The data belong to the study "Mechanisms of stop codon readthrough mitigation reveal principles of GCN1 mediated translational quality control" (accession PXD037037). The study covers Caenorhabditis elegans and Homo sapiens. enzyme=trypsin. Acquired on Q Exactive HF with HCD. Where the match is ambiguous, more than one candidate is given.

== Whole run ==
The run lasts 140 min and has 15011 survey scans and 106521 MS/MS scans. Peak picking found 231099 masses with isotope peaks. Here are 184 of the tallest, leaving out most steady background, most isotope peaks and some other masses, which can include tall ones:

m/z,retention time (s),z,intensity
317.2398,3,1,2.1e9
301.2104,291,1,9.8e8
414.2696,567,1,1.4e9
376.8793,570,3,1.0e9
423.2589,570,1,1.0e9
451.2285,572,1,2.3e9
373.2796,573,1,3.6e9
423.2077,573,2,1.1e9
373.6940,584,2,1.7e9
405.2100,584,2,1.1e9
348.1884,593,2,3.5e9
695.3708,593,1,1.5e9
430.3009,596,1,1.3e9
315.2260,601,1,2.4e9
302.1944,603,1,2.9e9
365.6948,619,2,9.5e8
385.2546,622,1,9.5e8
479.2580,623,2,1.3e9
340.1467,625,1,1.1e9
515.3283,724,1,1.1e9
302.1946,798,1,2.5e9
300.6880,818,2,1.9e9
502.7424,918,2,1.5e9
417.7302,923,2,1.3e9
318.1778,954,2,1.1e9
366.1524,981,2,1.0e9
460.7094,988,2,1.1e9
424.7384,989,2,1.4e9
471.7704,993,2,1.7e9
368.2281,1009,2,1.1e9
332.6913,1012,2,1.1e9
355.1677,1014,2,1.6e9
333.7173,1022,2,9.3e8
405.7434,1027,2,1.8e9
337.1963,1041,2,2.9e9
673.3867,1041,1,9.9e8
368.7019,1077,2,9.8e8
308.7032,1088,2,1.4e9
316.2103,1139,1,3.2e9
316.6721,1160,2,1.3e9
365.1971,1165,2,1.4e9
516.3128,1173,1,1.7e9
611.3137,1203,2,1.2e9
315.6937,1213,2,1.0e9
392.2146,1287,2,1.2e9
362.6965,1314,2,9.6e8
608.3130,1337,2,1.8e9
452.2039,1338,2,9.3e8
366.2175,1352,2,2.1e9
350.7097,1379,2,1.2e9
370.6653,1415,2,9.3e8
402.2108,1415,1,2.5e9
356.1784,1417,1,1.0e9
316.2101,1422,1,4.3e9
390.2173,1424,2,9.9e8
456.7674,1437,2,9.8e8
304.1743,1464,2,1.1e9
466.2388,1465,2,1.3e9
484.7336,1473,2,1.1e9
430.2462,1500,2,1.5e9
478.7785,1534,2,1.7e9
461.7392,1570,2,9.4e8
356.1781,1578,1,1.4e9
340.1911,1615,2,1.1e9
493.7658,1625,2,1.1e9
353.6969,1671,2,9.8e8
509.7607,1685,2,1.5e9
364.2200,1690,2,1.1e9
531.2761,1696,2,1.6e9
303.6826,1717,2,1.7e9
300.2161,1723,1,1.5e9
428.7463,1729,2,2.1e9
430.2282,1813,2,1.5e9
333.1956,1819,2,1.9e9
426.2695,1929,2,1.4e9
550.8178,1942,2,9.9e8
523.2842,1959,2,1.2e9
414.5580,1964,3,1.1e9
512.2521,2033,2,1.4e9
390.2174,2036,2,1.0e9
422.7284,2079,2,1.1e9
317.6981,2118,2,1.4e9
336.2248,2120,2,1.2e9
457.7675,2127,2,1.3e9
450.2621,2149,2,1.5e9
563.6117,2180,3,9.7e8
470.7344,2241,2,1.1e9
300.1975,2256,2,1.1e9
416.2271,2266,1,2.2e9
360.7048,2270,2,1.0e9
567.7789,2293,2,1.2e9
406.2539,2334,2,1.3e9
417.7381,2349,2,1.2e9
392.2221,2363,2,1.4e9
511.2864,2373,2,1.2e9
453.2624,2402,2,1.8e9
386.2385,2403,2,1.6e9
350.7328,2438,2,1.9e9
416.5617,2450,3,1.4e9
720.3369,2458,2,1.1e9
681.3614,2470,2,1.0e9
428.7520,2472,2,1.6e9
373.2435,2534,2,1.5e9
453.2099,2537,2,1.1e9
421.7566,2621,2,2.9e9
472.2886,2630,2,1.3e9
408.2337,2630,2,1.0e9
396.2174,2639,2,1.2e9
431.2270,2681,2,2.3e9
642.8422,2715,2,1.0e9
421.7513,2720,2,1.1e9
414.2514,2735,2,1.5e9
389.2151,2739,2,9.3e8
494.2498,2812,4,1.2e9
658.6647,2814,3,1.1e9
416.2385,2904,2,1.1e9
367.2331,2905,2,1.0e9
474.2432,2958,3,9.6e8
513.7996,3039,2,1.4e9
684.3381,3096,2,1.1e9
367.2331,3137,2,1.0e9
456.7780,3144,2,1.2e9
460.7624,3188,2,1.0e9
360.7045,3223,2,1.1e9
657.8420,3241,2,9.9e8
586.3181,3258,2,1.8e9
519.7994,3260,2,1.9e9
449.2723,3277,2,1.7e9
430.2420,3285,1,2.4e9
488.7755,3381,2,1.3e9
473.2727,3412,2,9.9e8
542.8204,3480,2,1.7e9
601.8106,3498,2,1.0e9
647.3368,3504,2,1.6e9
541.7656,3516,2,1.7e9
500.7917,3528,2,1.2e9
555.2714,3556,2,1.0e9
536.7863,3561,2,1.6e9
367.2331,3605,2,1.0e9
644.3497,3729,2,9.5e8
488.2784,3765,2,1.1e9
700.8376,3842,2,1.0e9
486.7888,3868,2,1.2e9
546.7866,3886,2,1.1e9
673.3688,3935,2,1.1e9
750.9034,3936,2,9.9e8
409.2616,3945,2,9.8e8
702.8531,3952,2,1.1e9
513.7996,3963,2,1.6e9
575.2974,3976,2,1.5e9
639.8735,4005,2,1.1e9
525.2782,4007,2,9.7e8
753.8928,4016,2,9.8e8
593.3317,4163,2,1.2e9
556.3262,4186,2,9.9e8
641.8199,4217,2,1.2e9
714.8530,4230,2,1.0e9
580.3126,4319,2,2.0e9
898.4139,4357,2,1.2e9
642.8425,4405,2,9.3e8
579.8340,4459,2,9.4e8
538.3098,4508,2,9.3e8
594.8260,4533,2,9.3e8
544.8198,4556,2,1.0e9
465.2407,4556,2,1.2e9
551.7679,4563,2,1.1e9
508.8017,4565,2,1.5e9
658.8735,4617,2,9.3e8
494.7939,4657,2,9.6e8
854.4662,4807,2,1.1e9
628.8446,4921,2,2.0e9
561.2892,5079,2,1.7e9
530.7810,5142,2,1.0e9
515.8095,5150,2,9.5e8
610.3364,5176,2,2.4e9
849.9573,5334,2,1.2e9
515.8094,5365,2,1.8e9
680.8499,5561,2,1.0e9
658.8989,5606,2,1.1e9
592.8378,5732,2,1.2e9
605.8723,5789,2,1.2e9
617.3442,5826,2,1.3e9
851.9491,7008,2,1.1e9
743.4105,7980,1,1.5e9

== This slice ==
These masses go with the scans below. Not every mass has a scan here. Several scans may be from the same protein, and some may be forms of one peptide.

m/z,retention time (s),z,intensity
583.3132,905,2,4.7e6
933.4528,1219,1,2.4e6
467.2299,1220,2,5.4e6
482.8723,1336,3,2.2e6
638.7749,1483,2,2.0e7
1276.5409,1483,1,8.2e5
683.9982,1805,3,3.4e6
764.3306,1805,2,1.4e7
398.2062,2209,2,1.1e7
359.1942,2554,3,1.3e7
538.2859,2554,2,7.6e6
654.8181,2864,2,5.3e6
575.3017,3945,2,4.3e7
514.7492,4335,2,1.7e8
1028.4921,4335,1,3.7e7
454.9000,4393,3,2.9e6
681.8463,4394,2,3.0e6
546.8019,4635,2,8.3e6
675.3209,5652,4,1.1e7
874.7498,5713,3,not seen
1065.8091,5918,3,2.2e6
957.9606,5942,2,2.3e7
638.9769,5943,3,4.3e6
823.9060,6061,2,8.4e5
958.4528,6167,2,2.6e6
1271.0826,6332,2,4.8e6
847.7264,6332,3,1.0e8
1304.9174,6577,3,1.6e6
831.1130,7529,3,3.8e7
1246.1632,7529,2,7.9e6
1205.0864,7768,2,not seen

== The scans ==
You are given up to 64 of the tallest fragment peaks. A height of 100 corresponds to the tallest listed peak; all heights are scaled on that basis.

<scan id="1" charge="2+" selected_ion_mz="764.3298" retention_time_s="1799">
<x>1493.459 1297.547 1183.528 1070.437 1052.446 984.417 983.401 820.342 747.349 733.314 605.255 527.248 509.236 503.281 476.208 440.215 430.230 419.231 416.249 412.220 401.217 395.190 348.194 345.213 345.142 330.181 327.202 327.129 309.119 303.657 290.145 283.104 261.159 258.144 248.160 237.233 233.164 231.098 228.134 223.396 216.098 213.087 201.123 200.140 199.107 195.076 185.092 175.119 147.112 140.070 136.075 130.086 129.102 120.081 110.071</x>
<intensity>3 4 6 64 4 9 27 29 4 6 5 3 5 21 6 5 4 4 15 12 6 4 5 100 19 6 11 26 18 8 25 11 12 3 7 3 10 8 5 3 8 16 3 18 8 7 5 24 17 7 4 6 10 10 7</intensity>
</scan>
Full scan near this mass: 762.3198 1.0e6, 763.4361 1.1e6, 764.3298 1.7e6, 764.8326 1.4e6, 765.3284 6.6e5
Putative peptide: ETNISYSQEADDR [firm]
From: Alkyldihydroxyacetonephosphate synthase, peroxisomal (AGPS, O00116, Homo sapiens)
Identified fragments: y9 1070.437, y7 820.342, y8 983.401, b3-H2O 327.129, y2 290.145, y1 175.119, b3 345.142, internal-NI-CO 200.140, b2-H2O 213.087, internal-TN 216.098, b2 231.098, y6 733.314, y10 1183.528, y4 476.208, internal-NI 228.134, y5 605.255, b4-H2O 440.215, b9 1052.446, Y immonium 136.075, y11 1297.547, b5-H2O 527.248, internal-IS 201.123

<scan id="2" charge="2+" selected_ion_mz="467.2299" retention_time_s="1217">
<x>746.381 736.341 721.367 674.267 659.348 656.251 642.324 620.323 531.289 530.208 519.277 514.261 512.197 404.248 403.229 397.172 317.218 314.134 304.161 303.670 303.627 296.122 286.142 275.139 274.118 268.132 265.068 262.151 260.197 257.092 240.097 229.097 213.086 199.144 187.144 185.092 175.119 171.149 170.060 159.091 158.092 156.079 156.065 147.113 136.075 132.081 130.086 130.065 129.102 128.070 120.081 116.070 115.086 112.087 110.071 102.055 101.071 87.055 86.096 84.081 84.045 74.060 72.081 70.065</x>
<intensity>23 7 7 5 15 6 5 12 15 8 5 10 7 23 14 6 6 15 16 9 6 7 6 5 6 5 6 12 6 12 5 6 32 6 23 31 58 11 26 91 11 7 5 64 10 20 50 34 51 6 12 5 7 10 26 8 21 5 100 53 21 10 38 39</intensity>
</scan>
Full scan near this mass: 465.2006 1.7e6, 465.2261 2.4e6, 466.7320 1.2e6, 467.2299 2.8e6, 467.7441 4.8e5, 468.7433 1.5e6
Putative peptide: DPTTDKEK [good]
From: Protein KTI12 homolog (CELE_Y57G11C.43, Q7YTI4, Caenorhabditis elegans)
Identified fragments: y1 147.113, K-NH3 immonium 84.081, y1-H2O 129.102, y1-NH3 130.086, P immonium 70.065, b2 213.086, a2 185.092, y3 404.248, E-H2O immonium 84.045, b3 314.134, y5 620.323, T immonium 74.060, E immonium 102.055, b5 530.208, b5-H2O 512.197, y6 721.367, b3-H2O 296.122, a3 286.142, b4-H2O 397.172, y4 519.277
Looks chimeric with: WSQQVER/2 at m/z 466.73, with y1 175.119, b2 274.118, y2 304.161, y3 403.229, y4 531.289, y5 659.348, y6 746.381

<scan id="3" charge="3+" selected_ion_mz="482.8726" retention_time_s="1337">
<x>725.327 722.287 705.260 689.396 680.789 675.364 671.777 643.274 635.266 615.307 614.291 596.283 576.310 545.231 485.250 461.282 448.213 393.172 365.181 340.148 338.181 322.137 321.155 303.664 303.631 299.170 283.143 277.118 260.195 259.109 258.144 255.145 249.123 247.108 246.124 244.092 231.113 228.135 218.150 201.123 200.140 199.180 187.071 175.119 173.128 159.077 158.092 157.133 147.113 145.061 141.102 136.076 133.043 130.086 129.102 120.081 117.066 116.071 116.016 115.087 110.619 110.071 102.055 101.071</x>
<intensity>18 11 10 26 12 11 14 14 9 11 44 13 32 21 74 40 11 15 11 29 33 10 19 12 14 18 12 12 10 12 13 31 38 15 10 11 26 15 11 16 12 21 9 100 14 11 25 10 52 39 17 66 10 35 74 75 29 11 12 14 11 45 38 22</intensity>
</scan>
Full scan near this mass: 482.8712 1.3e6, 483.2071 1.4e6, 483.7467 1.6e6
Putative peptide: SGERDC[Carbamidomethyl]QEFYR [firm]
From: Isoform 2 of Caspase recruitment domain-containing protein 19 (CARD19, Q96LW7-2, Homo sapiens) (or a close relative)
Identified fragments: y1 175.119, F immonium 120.081, y3 485.250, Y immonium 136.076, y4 614.291, b2 145.061, E immonium 102.055, y2 338.181, a2 117.066, y1-NH3 158.092, Q immonium 101.071, b5 545.231, y2-NH3 321.155, y5-NH3 725.327, y10-NH3++ 671.777, y4-H2O 596.283, C(cam) immonium 133.043, b6 705.260

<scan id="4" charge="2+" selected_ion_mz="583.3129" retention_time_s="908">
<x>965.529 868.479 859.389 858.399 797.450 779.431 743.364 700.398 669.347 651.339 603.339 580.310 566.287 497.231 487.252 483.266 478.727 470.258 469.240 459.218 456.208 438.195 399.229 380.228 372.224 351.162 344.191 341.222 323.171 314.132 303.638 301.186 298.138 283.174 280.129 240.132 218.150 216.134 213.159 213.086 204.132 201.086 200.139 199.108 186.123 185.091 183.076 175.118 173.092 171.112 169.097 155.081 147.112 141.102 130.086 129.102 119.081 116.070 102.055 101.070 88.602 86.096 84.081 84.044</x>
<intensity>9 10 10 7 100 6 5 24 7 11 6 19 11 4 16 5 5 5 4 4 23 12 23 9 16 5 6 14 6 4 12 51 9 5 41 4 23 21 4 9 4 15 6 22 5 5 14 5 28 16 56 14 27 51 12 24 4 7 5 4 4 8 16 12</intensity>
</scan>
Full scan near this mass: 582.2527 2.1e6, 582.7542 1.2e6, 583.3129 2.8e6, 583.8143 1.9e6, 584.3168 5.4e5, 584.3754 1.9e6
Putative peptide: EAPAPPK[Carbamidomethyl]AEAK [fair]
From: Large ribosomal subunit protein uL23 (RPL23A, P62750, Homo sapiens), if the peptide is right
Identified fragments: y7 797.450, b3-H2O 280.129, a2 173.092, y1 147.112, y1-H2O 129.102, y6 700.398, y2 218.150, y7++ 399.229, internal-PPK[Carbamidomethyl]AE 580.310, K-NH3 immonium 84.081, b2 201.086, b2-H2O 183.076, y1-NH3 130.086, E-H2O immonium 84.044, internal-PPK[Carbamidomethyl]AEA 651.339, y8 868.479, y9 965.529, internal-PPK[Carbamidomethyl] 380.228, b3 298.138, y7-H2O 779.431, y2-H2O 200.139, y5 603.339, b4-H2O 351.162, a1 102.055, internal-APA 240.132

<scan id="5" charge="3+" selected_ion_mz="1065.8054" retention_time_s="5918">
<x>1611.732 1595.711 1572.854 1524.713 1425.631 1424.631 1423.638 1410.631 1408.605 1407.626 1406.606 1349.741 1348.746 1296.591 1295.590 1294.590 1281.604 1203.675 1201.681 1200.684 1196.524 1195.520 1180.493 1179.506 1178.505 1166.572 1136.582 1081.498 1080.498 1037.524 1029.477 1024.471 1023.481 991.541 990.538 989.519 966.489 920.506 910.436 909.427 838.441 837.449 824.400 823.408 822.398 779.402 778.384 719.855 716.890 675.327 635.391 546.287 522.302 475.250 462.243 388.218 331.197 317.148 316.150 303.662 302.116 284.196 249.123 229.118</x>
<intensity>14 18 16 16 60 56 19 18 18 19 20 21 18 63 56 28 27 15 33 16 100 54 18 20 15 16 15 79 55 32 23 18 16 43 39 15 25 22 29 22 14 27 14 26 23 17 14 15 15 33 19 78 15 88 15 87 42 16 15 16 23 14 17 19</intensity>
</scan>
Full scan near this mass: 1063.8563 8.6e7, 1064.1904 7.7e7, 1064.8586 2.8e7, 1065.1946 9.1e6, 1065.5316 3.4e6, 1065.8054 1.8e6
Putative peptide: DGSSC[Carbamidomethyl]LKSMEYFDPHTNKWSLC[Carbamidomethyl]APM[Oxidation]SK with an M+3 precursor [tentative] / FSKTVEPM[Oxidation]TMIAC[Carbamidomethyl]LC[Carbamidomethyl]EDEHQIAEFHR [speculative] / DGSSC[Carbamidomethyl]LKSM[Oxidation]EYFDPHTNKWSLC[Carbamidomethyl]APMSK with an M+3 precursor [speculative]
From: Kelch-like protein 4 (KLHL4, Q9C0H6, Homo sapiens), if the peptide is right
Identified fragments for the leading candidate: y8 M+1 910.436, y7 M+1 823.408, y7 822.398, y8 909.427, b24++ 1406.606, y19++ 1179.506, y23++ 1423.638, y12++ 719.855

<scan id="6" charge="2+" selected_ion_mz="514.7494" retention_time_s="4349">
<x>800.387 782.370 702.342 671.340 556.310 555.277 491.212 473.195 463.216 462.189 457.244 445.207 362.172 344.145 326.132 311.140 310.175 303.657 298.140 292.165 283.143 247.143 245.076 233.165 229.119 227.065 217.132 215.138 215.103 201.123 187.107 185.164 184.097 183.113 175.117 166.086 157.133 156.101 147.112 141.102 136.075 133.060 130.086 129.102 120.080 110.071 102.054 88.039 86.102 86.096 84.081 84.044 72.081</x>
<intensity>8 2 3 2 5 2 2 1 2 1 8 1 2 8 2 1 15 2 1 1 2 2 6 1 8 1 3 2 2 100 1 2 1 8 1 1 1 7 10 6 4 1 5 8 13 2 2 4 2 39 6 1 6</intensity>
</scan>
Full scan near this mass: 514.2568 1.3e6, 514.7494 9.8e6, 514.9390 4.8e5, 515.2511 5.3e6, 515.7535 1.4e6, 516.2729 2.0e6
Putative peptide: DIEDVFYK [firm]
From: Serine/arginine-rich splicing factor 1 (SRSF1, Q07955, Homo sapiens)
Identified fragments: a2 201.123, L/I immonium 86.096, y2 310.175, F immonium 120.080, y1 147.112, y6 800.387, y3 457.244, b2 229.119, internal-EDV 344.145, y1-H2O 129.102, K-NH3 immonium 84.081, V immonium 72.081, internal-ED 245.076, y4 556.310, y1-NH3 130.086, Y immonium 136.075, a1 88.039, y5 671.340, internal-EDV-H2O 326.132, internal-FY-CO 283.143, internal-VF 247.143, E immonium 102.054, y6-H2O 782.370, internal-EDVF 491.212, internal-DVF 362.172, internal-DV 215.103, y2-H2O 292.165, internal-FY 311.140, E-H2O immonium 84.044, internal-ED-H2O 227.065, internal-DV-CO 187.107, b4 473.195

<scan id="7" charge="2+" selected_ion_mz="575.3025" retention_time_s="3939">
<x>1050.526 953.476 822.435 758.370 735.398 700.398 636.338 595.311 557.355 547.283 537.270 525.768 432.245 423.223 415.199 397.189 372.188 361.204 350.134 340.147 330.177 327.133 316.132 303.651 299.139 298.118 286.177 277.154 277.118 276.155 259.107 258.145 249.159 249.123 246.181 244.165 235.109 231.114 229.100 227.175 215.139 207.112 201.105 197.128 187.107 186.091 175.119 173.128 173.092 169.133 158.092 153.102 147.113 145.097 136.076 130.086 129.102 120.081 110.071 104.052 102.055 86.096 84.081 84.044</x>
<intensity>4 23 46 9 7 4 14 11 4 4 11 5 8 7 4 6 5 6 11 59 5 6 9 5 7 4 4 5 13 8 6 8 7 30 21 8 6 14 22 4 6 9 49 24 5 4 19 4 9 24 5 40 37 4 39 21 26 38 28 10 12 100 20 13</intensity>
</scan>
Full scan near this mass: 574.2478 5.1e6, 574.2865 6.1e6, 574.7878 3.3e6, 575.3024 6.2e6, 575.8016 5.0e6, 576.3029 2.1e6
Putative peptide: VPMSVVNFEK [firm]
From: Large ribosomal subunit protein bL9m (MRPL9, Q9BYD2, Homo sapiens)
Identified fragments: y7 822.435, F immonium 120.081, y1 147.113, y1-H2O 129.102, b2 197.128, a2 169.133, y8 953.476, y1-NH3 130.086, K-NH3 immonium 84.081, y5 636.338, E-H2O immonium 84.044, E immonium 102.055, y4 537.270, M immonium 104.052, internal-PMS 316.132, y2-H2O 258.145, y2 276.155, y6 735.398, y3 423.223, b4-H2O 397.189, y9++ 525.768, internal-SVV 286.177, y9 1050.526, b4 415.199

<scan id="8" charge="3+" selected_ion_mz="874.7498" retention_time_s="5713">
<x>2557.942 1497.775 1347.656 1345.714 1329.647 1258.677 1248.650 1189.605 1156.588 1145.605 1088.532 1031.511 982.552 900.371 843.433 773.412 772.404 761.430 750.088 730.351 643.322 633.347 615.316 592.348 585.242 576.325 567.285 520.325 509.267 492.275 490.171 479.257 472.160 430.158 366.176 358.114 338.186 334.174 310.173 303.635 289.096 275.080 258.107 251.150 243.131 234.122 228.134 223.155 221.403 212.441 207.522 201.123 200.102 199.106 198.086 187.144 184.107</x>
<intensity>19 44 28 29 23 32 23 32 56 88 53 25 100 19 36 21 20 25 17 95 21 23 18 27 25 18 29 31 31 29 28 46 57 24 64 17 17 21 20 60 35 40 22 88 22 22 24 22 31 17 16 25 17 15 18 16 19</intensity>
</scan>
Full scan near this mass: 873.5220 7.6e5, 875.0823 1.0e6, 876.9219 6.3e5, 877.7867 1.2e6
Putative peptide: DGEQLENNYLVSATGSTLYTQYR [good]
From: Embigin (EMB, Q6PCB8, Homo sapiens)
Identified fragments: y5 730.351, y9 1088.532, y6 843.433, y10 1189.605, y4 567.285, y12 1347.656, y8 1031.511, b4 430.158, y12-H2O 1329.647, b8 900.371, y2 338.186

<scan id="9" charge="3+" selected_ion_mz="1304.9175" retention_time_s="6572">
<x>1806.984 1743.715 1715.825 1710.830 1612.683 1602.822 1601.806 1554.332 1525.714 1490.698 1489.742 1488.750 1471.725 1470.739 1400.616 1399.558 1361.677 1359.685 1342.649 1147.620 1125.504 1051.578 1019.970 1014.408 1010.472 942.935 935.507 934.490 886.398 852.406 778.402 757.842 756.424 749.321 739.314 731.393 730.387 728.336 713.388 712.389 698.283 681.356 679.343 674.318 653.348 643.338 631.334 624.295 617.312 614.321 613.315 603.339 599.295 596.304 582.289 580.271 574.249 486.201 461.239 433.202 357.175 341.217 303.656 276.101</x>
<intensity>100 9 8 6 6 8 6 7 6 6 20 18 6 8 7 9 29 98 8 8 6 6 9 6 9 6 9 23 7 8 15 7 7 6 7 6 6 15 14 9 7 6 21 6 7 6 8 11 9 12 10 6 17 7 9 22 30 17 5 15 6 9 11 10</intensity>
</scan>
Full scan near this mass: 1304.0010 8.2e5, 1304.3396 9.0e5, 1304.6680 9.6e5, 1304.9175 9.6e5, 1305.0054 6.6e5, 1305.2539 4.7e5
Putative peptide: DDKPVN[Deamidated]C[Carbamidomethyl]HQYDGLVELATIC[Carbamidomethyl]ALC[Carbamidomethyl]NDSALDYNEAK [speculative] / DDKPVNC[Carbamidomethyl]HQYDGLVELATIC[Carbamidomethyl]ALC[Carbamidomethyl]NDSALDYNEAK with an M+1 precursor [speculative] / DDKPVNC[Carbamidomethyl]HQ[Deamidated]YDGLVELATIC[Carbamidomethyl]ALC[Carbamidomethyl]NDSALDYNEAK [speculative]
From: Sarcoplasmic/endoplasmic reticulum calcium ATPase 2 (ATP2A2, P16615, Homo sapiens), if the peptide is right
Identified fragments for the leading candidate: y5 624.295, y15 1743.715, y9 1010.472, b18-H2O++ 1019.970, y12 1399.558, y7 852.406, b15++ 886.398, y6 739.314, y25-H2O++ 1400.616, y10 1125.504, b16++ 942.935, y4 461.239

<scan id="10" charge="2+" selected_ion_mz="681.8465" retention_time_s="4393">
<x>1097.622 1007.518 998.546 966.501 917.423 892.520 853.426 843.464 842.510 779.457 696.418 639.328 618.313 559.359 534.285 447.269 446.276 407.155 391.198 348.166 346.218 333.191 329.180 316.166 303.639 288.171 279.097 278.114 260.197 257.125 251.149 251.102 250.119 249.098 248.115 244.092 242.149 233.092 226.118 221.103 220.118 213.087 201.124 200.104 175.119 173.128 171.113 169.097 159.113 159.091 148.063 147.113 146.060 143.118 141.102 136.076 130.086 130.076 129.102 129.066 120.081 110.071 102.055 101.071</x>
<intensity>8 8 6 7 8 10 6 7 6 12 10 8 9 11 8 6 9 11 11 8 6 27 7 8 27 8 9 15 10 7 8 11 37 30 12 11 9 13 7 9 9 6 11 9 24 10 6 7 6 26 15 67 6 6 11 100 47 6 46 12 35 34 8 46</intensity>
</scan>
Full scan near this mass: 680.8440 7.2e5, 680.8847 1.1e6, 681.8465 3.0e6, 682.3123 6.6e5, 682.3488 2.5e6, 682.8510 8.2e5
Putative peptide: YDQLM[Oxidation]HLLWK [firm]
From: NADH-ubiquinone oxidoreductase chain 1 (MT-ND1, P03886, Homo sapiens)
Identified fragments: Y immonium 136.076, y1 147.113, y1-NH3 130.086, y1-H2O 129.102, Q immonium 101.071, H immonium 110.071, y2 333.191, W immonium 159.091, y6-CH4SO 779.457, a2 251.102, y4 559.359, b3 407.155, y5 696.418, y3 446.276, b2 279.097, y2-NH3 316.166, y8-NH3++ 534.285, b7 917.423, b8-CH4SO 966.501

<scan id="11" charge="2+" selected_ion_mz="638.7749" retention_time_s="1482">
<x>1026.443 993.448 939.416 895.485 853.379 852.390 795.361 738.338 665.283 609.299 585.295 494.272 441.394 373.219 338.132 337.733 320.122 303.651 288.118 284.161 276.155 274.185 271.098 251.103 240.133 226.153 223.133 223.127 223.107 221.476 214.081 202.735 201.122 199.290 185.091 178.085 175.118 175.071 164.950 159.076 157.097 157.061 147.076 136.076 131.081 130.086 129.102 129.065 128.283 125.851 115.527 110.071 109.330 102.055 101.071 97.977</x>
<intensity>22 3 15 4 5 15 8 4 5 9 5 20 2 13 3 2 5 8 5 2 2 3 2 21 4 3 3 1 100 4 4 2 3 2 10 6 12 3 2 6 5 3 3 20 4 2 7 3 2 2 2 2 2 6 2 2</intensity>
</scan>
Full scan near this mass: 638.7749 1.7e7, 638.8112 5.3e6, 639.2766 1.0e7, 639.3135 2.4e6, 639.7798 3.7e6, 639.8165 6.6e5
Putative peptide: SYSSGGEDGYVR [firm]
From: Eukaryotic translation initiation factor 3 subunit I (EIF3I, Q13347, Homo sapiens)
Identified fragments: a2 223.107, y10 1026.443, b2 251.103, Y immonium 136.076, y4 494.272, y8 852.390, y9 939.416, y1 175.118, y5 609.299, y7 795.361, E immonium 102.055, b3-H2O 320.122, y6 738.338, y2 274.185, internal-SS-CO 147.076, internal-SS-H2O 157.061, b3 338.132, internal-SS 175.071

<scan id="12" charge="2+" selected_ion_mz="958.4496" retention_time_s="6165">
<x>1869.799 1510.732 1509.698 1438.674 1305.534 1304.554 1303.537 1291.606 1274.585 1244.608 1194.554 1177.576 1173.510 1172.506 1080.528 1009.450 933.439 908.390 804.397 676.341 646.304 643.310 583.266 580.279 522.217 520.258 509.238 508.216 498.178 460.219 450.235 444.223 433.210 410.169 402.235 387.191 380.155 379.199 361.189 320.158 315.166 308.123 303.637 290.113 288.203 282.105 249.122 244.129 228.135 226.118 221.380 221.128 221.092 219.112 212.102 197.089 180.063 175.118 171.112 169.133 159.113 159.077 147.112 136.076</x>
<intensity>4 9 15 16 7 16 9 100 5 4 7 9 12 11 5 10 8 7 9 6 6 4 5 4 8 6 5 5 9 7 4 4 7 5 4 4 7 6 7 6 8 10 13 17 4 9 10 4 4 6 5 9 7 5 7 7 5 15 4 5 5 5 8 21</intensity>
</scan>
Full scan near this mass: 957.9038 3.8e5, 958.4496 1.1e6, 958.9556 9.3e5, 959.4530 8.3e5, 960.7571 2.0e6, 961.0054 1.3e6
Putative peptide: not identified

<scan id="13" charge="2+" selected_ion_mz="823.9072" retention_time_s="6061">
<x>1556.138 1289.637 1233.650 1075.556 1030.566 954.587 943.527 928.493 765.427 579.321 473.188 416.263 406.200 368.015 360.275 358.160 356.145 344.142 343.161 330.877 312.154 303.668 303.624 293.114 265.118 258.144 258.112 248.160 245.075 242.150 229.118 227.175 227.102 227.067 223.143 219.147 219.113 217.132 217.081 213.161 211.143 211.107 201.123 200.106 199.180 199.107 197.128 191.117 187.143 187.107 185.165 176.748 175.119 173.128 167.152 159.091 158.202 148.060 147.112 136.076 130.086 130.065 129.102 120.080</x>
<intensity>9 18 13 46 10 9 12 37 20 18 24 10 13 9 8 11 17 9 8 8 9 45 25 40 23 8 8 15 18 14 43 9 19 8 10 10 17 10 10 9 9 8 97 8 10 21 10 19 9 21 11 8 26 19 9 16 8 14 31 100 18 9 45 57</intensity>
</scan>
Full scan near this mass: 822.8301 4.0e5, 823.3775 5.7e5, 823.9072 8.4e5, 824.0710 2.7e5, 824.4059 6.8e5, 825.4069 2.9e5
Compared with scan 6, the neutral mass is about 618.32 Da heavier. The peaks in common include that scan's b2 and b4. Shifted by that mass: that scan's y1 to 765.427 (y6 here), y2 to 928.493 (y7 here), y3 to 1075.556 (y8 here), y5 to 1289.637 (y10 here).
Putative peptide: DIEDVFYK[Carboxymethyl]YGAIR [fair]
From: Serine/arginine-rich splicing factor 1 (SRSF1, Q07955, Homo sapiens), if the peptide is right
Identified fragments: Y immonium 136.076, a2 201.123, F immonium 120.080, y8 1075.556, b2 229.118, y7 928.493, y1 175.119, b4 473.188, y6 765.427, internal-ED 245.075, y10 1289.637, y5 579.321, internal-GAI 242.150, b3 358.160, y4 416.263, internal-ED-CO 217.081, b2-H2O 211.107, internal-ED-H2O 227.067

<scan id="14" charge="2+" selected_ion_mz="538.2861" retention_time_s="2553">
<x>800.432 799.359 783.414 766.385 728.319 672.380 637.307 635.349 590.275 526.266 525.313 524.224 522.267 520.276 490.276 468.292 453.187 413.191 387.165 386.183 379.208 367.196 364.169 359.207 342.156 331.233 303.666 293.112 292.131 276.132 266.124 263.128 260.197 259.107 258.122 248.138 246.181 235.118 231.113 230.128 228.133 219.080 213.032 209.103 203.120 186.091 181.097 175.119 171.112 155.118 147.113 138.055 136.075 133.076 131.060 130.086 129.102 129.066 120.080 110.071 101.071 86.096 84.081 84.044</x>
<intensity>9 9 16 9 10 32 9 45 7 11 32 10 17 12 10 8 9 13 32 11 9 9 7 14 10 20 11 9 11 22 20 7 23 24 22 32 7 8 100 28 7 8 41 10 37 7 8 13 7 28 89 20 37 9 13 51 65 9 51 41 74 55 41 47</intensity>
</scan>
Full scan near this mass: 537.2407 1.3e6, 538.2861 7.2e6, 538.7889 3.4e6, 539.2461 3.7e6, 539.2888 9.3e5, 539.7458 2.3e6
Putative peptide: QFQFGHALK [firm]
From: Alkyldihydroxyacetonephosphate synthase, peroxisomal (AGPS, O00116, Homo sapiens)
Identified fragments: y1 147.113, a1 101.071, y1-H2O 129.102, L/I immonium 86.096, F immonium 120.080, y1-NH3 130.086, Q-NH3 immonium 84.044, K-NH3 immonium 84.081, H immonium 110.071, y5 525.313, b3-NH3 387.165, y6 672.380, a2 248.138, b2-NH3 259.107, y2 260.197, b2-H2O 258.122, b2 276.132, internal-GHA 266.124, y3 331.233, y7-NH3 783.414, internal-FGHA 413.191, b3-H2O 386.183, internal-FGH 342.156, internal-HA 209.103, b6-NH3 728.319, internal-GHAL 379.208, y7 800.432, y4 468.292, b6-H2O++ 364.169, b5-H2O 590.275

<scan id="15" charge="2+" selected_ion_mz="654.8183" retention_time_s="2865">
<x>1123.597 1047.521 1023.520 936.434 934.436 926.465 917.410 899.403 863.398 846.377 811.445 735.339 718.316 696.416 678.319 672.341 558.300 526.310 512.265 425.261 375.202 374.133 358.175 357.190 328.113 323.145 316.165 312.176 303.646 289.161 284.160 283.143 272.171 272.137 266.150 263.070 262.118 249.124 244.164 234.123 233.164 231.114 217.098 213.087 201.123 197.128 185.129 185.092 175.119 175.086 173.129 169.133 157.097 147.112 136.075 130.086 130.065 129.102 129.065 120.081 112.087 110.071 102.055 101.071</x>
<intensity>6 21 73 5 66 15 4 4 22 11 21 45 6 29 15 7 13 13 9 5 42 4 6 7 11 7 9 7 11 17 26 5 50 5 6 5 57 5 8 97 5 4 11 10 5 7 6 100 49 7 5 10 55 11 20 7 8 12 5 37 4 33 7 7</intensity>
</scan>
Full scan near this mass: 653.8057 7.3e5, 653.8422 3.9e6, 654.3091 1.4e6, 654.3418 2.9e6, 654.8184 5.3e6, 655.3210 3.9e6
Putative peptide: NFIAQGPYENR [firm]
From: V-type proton ATPase subunit B, brain isoform (ATP6V1B2, P21281, Homo sapiens)
Identified fragments: a2 234.123, y8 934.436, b2 262.118, y1 175.119, y6 735.339, b3 375.202, F immonium 120.081, y7 863.398, y9 1047.521, Y immonium 136.075, y2 289.161, y5 678.319, y7-NH3 846.377, E immonium 102.055, Q immonium 101.071, b3-H2O 357.190, b3-NH3 358.175, y6-NH3 718.316, internal-IA 185.129, y2-NH3 272.137, R-NH3 immonium 112.087, y8-NH3 917.410

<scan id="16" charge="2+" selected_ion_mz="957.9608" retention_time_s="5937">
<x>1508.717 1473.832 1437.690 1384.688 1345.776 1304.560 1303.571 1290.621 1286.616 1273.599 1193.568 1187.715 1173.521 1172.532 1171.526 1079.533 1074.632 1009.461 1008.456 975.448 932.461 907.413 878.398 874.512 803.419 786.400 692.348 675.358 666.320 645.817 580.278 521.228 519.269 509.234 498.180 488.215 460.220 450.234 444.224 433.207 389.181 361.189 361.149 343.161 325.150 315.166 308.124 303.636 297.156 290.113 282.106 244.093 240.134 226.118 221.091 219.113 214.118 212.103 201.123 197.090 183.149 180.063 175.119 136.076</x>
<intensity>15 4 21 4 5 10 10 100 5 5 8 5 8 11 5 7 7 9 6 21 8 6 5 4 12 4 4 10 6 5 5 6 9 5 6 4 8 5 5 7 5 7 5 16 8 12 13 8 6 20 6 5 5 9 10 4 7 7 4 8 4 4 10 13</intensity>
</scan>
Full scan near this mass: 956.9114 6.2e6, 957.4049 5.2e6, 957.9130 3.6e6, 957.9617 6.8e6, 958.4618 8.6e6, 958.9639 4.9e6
Putative peptide: YGSVAFPNFEQGVAC[Carbamidomethyl]LR [firm]
From: Alkyldihydroxyacetonephosphate synthase, peroxisomal (AGPS, O00116, Homo sapiens)
Identified fragments: y11 1290.621, y12 1437.690, b3-H2O 290.113, y13 1508.717, b3 308.124, Y immonium 136.076, y7 803.419, internal-GSVA 315.166, y6 675.358, y1 175.119, b2 221.091, y4 519.269, y10 1193.568, y8 932.461, b5-H2O 460.220, y9 1079.533, internal-PN 212.103, y11-NH3 1273.599, internal-VAC[Carbamidomethyl]L 444.224, b4-H2O 389.181, y11++ 645.817, y7-NH3 786.400, internal-PNFE 488.215, internal-AF 219.113

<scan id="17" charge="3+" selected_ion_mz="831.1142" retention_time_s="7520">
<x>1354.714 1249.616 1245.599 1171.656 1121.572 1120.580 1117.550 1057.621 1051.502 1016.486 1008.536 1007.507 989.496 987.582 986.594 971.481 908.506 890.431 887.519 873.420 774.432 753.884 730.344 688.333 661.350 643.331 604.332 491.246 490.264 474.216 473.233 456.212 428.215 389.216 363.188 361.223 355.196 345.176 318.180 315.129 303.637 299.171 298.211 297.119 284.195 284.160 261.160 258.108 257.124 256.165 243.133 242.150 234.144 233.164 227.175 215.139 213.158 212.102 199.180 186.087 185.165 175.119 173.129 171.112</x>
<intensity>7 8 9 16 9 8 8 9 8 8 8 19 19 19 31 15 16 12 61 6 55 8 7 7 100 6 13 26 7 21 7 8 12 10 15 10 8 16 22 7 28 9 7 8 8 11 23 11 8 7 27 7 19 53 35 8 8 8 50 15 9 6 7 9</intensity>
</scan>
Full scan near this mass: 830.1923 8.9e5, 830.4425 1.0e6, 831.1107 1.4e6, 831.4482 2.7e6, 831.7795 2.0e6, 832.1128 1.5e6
Putative peptide: FLGATTDTTVLEANAVLLGIQESK [firm]
From: Small ribosomal subunit protein bS1m (MRPS28, Q9Y2Q9, Homo sapiens)
Identified fragments: y6 661.350, y8 887.519, y7 774.432, a2 233.164, internal-LL-CO 199.180, internal-LL 227.175, y9 986.594, internal-LE 243.133, y4 491.246, b2 261.160, b3 318.180, y4-NH3 474.216, b10-H2O 989.496, b10 1007.507, y2 234.144, y3-H2O 345.176, y11 1171.656, y3 363.188, internal-AN 186.087, y5 604.332, internal-LEAN 428.215, b9-H2O 890.431, internal-QE 258.108, a4 361.223, b4 389.216, y10 1057.621, internal-LG 171.112, internal-GIQ 299.171, internal-VL-CO 185.165, internal-VL 213.158, internal-ANA 257.124, b12 1249.616, b11 1120.580, internal-EAN-H2O 297.119, internal-AVL 284.195, internal-LE-CO 215.139, b5 490.264, internal-IQ 242.150, y4-H2O 473.233, internal-EAN 315.129, b7-H2O 688.333, y13-NH3 1354.714, y6-H2O 643.331

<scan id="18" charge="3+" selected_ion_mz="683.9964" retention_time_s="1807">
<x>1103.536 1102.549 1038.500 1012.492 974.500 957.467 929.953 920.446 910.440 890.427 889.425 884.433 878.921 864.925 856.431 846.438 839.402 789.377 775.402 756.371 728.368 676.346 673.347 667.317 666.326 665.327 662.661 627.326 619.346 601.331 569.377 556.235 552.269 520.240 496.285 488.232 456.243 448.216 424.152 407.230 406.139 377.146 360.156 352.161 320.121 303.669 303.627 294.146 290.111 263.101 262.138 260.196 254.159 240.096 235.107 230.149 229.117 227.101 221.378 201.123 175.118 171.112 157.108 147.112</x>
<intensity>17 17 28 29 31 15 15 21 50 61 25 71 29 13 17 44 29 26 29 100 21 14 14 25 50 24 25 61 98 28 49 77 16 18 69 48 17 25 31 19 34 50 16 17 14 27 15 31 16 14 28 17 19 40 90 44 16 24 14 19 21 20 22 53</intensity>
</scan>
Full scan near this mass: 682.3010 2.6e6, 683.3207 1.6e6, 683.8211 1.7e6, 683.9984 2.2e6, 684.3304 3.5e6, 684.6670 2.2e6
Putative peptide: RPLEMEQQQAYRPEM[Oxidation]K [firm]
From: Heterogeneous nuclear ribonucleoprotein U-like protein 1 (HNRNPUL1, Q9BUJ2, Homo sapiens)
Identified fragments: b6 756.371, b7 884.433, b4 496.285, b5 627.326, y1 147.112, y7 910.440, y7-CH4SO 846.438, y2-CH4SO 230.149, y2 294.146, y8-CH4SO 974.500, y6-CH4SO 775.402, b14++ 878.921, b8 1012.492, y6 839.402, y8 1038.500, precursor-CH4SO+++ 662.661, b3-H2O++ 175.118, a6 728.368, b2 254.159, y4 520.240, y4-CH4SO 456.243, a7 856.431, y5 676.346

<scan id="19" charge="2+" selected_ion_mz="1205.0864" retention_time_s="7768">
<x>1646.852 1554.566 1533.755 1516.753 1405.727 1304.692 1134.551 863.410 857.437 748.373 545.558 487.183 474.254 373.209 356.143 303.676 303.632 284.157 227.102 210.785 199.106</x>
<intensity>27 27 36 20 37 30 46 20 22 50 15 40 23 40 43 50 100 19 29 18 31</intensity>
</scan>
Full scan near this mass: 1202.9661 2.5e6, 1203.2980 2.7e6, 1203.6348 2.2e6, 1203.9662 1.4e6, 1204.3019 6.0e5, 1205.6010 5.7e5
Putative peptide: IYPEEMIQTGISAIDGMNSIAR [good]
From: V-type proton ATPase subunit B, brain isoform (ATP6V1B2, P21281, Homo sapiens)
Identified fragments: y7 748.373, y11 1134.551, internal-PEE 356.143, internal-PEEM 487.183, y14 1405.727, y15 1533.755, y16 1646.852, y15-NH3 1516.753, y8 863.410

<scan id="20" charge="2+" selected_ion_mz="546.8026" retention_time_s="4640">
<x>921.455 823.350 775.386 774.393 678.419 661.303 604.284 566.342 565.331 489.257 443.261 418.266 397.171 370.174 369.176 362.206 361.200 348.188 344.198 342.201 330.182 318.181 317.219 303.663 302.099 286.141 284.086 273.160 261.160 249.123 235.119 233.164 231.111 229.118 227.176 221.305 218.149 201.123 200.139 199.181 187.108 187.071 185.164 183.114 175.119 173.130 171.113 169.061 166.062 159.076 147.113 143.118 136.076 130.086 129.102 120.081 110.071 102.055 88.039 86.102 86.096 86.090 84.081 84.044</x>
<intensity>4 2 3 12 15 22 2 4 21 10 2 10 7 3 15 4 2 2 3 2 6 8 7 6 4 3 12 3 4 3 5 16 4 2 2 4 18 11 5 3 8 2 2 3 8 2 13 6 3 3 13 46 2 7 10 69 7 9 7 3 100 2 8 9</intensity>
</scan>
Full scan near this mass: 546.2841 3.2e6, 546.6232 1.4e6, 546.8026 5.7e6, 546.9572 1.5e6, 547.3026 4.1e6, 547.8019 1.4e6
Putative peptide: EGDLLFTVAK [good]
From: Eukaryotic translation initiation factor 3 subunit I (EIF3I, Q13347, Homo sapiens)
Identified fragments: L/I immonium 86.096, F immonium 120.081, internal-VA-CO 143.118, y5 565.331, y2 218.149, internal-LF-CO 233.164, y6 678.419, y1 147.113, internal-VA 171.113, b3-H2O 284.086, y2-NH3 201.123, y4 418.266, y1-H2O 129.102, E-H2O immonium 84.044, a1 102.055, K-NH3 immonium 84.081, D immonium 88.039, y3 317.219, b4-H2O 397.171, y1-NH3 130.086, b2-H2O 169.061, y2-H2O 200.139, b3 302.099, internal-FT-H2O 231.111, internal-LF 261.160, internal-LFT 362.206, internal-FT 249.123, internal-LL-CO 199.181, internal-LFT-H2O 344.198, internal-GDL 286.141, a2 159.076, internal-LL 227.176, internal-DL 229.118, b2 187.071, internal-DLL 342.201

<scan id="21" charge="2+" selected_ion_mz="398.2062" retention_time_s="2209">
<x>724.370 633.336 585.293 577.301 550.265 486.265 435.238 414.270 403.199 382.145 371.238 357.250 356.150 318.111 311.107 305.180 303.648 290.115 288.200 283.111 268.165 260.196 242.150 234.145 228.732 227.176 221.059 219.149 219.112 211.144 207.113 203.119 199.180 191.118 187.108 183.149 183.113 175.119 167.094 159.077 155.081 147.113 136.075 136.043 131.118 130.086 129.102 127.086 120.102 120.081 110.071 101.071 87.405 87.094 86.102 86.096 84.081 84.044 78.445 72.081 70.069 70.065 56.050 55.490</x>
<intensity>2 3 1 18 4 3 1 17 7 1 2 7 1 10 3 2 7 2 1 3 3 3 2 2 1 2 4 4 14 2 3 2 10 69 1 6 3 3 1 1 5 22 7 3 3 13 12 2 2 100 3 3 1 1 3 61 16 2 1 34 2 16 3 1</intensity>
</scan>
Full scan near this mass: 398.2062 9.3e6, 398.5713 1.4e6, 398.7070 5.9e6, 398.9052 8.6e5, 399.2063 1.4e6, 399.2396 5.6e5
Putative peptide: AFADMLK [good]
From: Tropomodulin-2 (TMOD2, Q9NZR1, Homo sapiens)
Identified fragments: F immonium 120.081, a2 191.118, L/I immonium 86.096, y1 147.113, y5 577.301, K-NH3 immonium 84.081, b2 219.112, y1-NH3 130.086, y1-H2O 129.102, internal-ADM 318.111, y2 260.196, y6 724.370

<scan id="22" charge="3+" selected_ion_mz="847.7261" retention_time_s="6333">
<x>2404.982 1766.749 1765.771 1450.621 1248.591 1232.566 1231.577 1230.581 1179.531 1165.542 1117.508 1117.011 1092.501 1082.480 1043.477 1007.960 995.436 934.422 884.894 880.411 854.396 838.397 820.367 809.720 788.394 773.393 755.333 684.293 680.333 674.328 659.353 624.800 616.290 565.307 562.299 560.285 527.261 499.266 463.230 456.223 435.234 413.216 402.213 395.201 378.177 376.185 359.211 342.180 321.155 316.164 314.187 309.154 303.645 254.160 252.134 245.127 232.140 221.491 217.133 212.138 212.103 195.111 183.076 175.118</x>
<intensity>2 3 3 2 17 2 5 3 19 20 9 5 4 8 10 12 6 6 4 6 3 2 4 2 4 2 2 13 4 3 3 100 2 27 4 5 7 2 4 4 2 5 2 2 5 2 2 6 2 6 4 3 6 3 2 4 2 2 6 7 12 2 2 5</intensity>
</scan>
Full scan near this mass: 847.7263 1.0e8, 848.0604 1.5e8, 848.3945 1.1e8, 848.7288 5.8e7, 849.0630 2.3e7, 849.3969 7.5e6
Putative peptide: GGPPFAFVEFEDPRDAEDAVYGR [firm]
From: Serine/arginine-rich splicing factor 1 (SRSF1, Q07955, Homo sapiens)
Identified fragments: y11++ 624.800, y5 565.307, y20++ 1165.542, y11 1248.591, internal-PRDAED 684.293, y17++ 1007.960, b3 212.103, y18++ 1043.477, y19++ M+1 1117.508, b6 527.261, internal-PFA 316.164, y8 880.411, y16++ 934.422, y9 995.436, internal-PF-CO 217.133, internal-PPF 342.180, internal-PPFAF 560.285, internal-PPFA 413.216, y1 175.118, y19++ 1117.011, y11-NH3 1231.577, y3-NH3 378.177, y15++ 884.894, internal-PF 245.127, b5 456.223, y6 680.333, internal-PFAF 463.230, y14++ 820.367, internal-PFAFV 562.299, internal-PR 254.160, internal-PPFAFV 659.353, b7 674.328, b4 309.154, y11-H2O 1230.581, y11-NH3++ 616.290, a6 499.266, y2 232.140, b8 773.393, y3 395.201, internal-PP 195.111, internal-GPP 252.134, internal-FVE 376.185

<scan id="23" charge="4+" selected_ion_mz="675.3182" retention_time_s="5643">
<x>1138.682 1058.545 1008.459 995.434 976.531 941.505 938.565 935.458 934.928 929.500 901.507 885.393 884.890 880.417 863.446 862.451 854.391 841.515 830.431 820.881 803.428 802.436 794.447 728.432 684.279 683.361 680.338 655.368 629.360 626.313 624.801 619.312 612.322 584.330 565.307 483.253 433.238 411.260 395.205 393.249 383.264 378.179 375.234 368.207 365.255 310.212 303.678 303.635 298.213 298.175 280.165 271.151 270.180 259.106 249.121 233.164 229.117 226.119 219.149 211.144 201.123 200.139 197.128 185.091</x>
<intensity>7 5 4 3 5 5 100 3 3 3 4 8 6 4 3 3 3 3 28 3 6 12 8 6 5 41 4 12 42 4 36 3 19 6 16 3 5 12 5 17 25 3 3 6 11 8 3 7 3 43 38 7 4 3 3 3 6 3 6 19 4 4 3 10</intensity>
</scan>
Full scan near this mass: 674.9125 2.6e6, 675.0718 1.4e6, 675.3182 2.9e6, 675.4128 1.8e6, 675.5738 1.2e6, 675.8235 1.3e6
Putative peptide: RGGPPFAFVEFEDPRDAEDAVYGR with an M+1 precursor [tentative] / RGGPPFAFVEFEDPR[Deamidated]DAEDAVYGR [speculative]
The 1 Da shift has two readings: isotope or deamidation.
From: Serine/arginine-rich splicing factor 1 (SRSF1, Q07955, Homo sapiens), if the peptide is right
Identified fragments for the leading candidate: b7 683.361, y11++ 624.801, b8 830.431, b6 612.322, y5 565.307, a7 655.368, a8 802.436, y15++ M+1 885.393, b3 271.151, a6 584.330, y15++ 884.890, b4 368.207, y3 395.205, b10 1058.545, y6 680.338, y8 880.417, a9 901.507, b9 929.500, y9 995.434, y3-NH3 378.179

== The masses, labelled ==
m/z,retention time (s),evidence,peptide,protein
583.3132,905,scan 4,EAPAPPK[Carbamidomethyl]AEAK (uncertain),"RPL23A, if the peptide is right"
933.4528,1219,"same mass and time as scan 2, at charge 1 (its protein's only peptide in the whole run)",DPTTDKEK,Protein KTI12 homolog (Q7YTI4) (rests on one peptide)
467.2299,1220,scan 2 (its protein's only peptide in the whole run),DPTTDKEK,Protein KTI12 homolog (Q7YTI4) (rests on one peptide)
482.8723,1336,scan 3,SGERDC[Carbamidomethyl]QEFYR,CARD19 (or a close relative)
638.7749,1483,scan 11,SYSSGGEDGYVR,EIF3I
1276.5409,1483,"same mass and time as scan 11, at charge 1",SYSSGGEDGYVR,EIF3I
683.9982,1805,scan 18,RPLEMEQQQAYRPEM[Oxidation]K,HNRNPUL1
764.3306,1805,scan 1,ETNISYSQEADDR,AGPS
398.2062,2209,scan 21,AFADMLK,TMOD2
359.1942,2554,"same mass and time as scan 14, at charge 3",QFQFGHALK,AGPS
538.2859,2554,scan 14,QFQFGHALK,AGPS
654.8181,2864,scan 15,NFIAQGPYENR,ATP6V1B2
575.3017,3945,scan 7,VPMSVVNFEK,MRPL9
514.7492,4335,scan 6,DIEDVFYK,SRSF1
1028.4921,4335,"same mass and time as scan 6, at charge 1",DIEDVFYK,SRSF1
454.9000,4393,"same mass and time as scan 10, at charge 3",YDQLM[Oxidation]HLLWK,MT-ND1
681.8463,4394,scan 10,YDQLM[Oxidation]HLLWK,MT-ND1
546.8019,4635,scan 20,EGDLLFTVAK,EIF3I
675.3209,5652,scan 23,RGGPPFAFVEFEDPRDAEDAVYGR with an M+1 precursor (uncertain),"SRSF1, if the peptide is right"
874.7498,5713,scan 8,DGEQLENNYLVSATGSTLYTQYR,EMB
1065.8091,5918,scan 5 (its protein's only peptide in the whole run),DGSSC[Carbamidomethyl]LKSMEYFDPHTNKWSLC[Carbamidomethyl]APM[Oxidation]SK with an M+3 precursor (only a guess),"KLHL4, if the peptide is right (rests on one peptide)"
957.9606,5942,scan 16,YGSVAFPNFEQGVAC[Carbamidomethyl]LR,AGPS
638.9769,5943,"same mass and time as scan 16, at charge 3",YGSVAFPNFEQGVAC[Carbamidomethyl]LR,AGPS
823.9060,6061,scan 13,DIEDVFYK[Carboxymethyl]YGAIR (uncertain),"SRSF1, if the peptide is right"
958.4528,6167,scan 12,unknown,-
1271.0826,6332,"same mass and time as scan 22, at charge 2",GGPPFAFVEFEDPRDAEDAVYGR,SRSF1
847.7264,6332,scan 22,GGPPFAFVEFEDPRDAEDAVYGR,SRSF1
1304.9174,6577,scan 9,DDKPVN[Deamidated]C[Carbamidomethyl]HQYDGLVELATIC[Carbamidomethyl]ALC[Carbamidomethyl]NDSALDYNEAK (only a guess),"ATP2A2, if the peptide is right"
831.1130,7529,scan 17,FLGATTDTTVLEANAVLLGIQESK,MRPS28
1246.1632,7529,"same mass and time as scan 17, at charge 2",FLGATTDTTVLEANAVLLGIQESK,MRPS28
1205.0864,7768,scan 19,IYPEEMIQTGISAIDGMNSIAR,ATP6V1B2

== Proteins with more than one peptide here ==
- Scans 1, 14 and 16: 3 peptides of Alkyldihydroxyacetonephosphate synthase, peroxisomal (AGPS, O00116, Homo sapiens). These scans cover residues 170-182, 390-406 and 425-433 of its 658 residues.
- Scans 6 and 22: 2 peptides of Serine/arginine-rich splicing factor 1 (SRSF1, Q07955, Homo sapiens). These scans cover residues 31-38 and 52-74 of its 248 residues. Scans 13 and 23 may belong here too.
- Scans 11 and 20: 2 peptides of Eukaryotic translation initiation factor 3 subunit I (EIF3I, Q13347, Homo sapiens). These scans cover residues 21-30 and 299-310 of its 325 residues.
- Scans 15 and 19: 2 peptides of V-type proton ATPase subunit B, brain isoform (ATP6V1B2, P21281, Homo sapiens). These scans cover residues 164-185 and 461-471 of its 511 residues.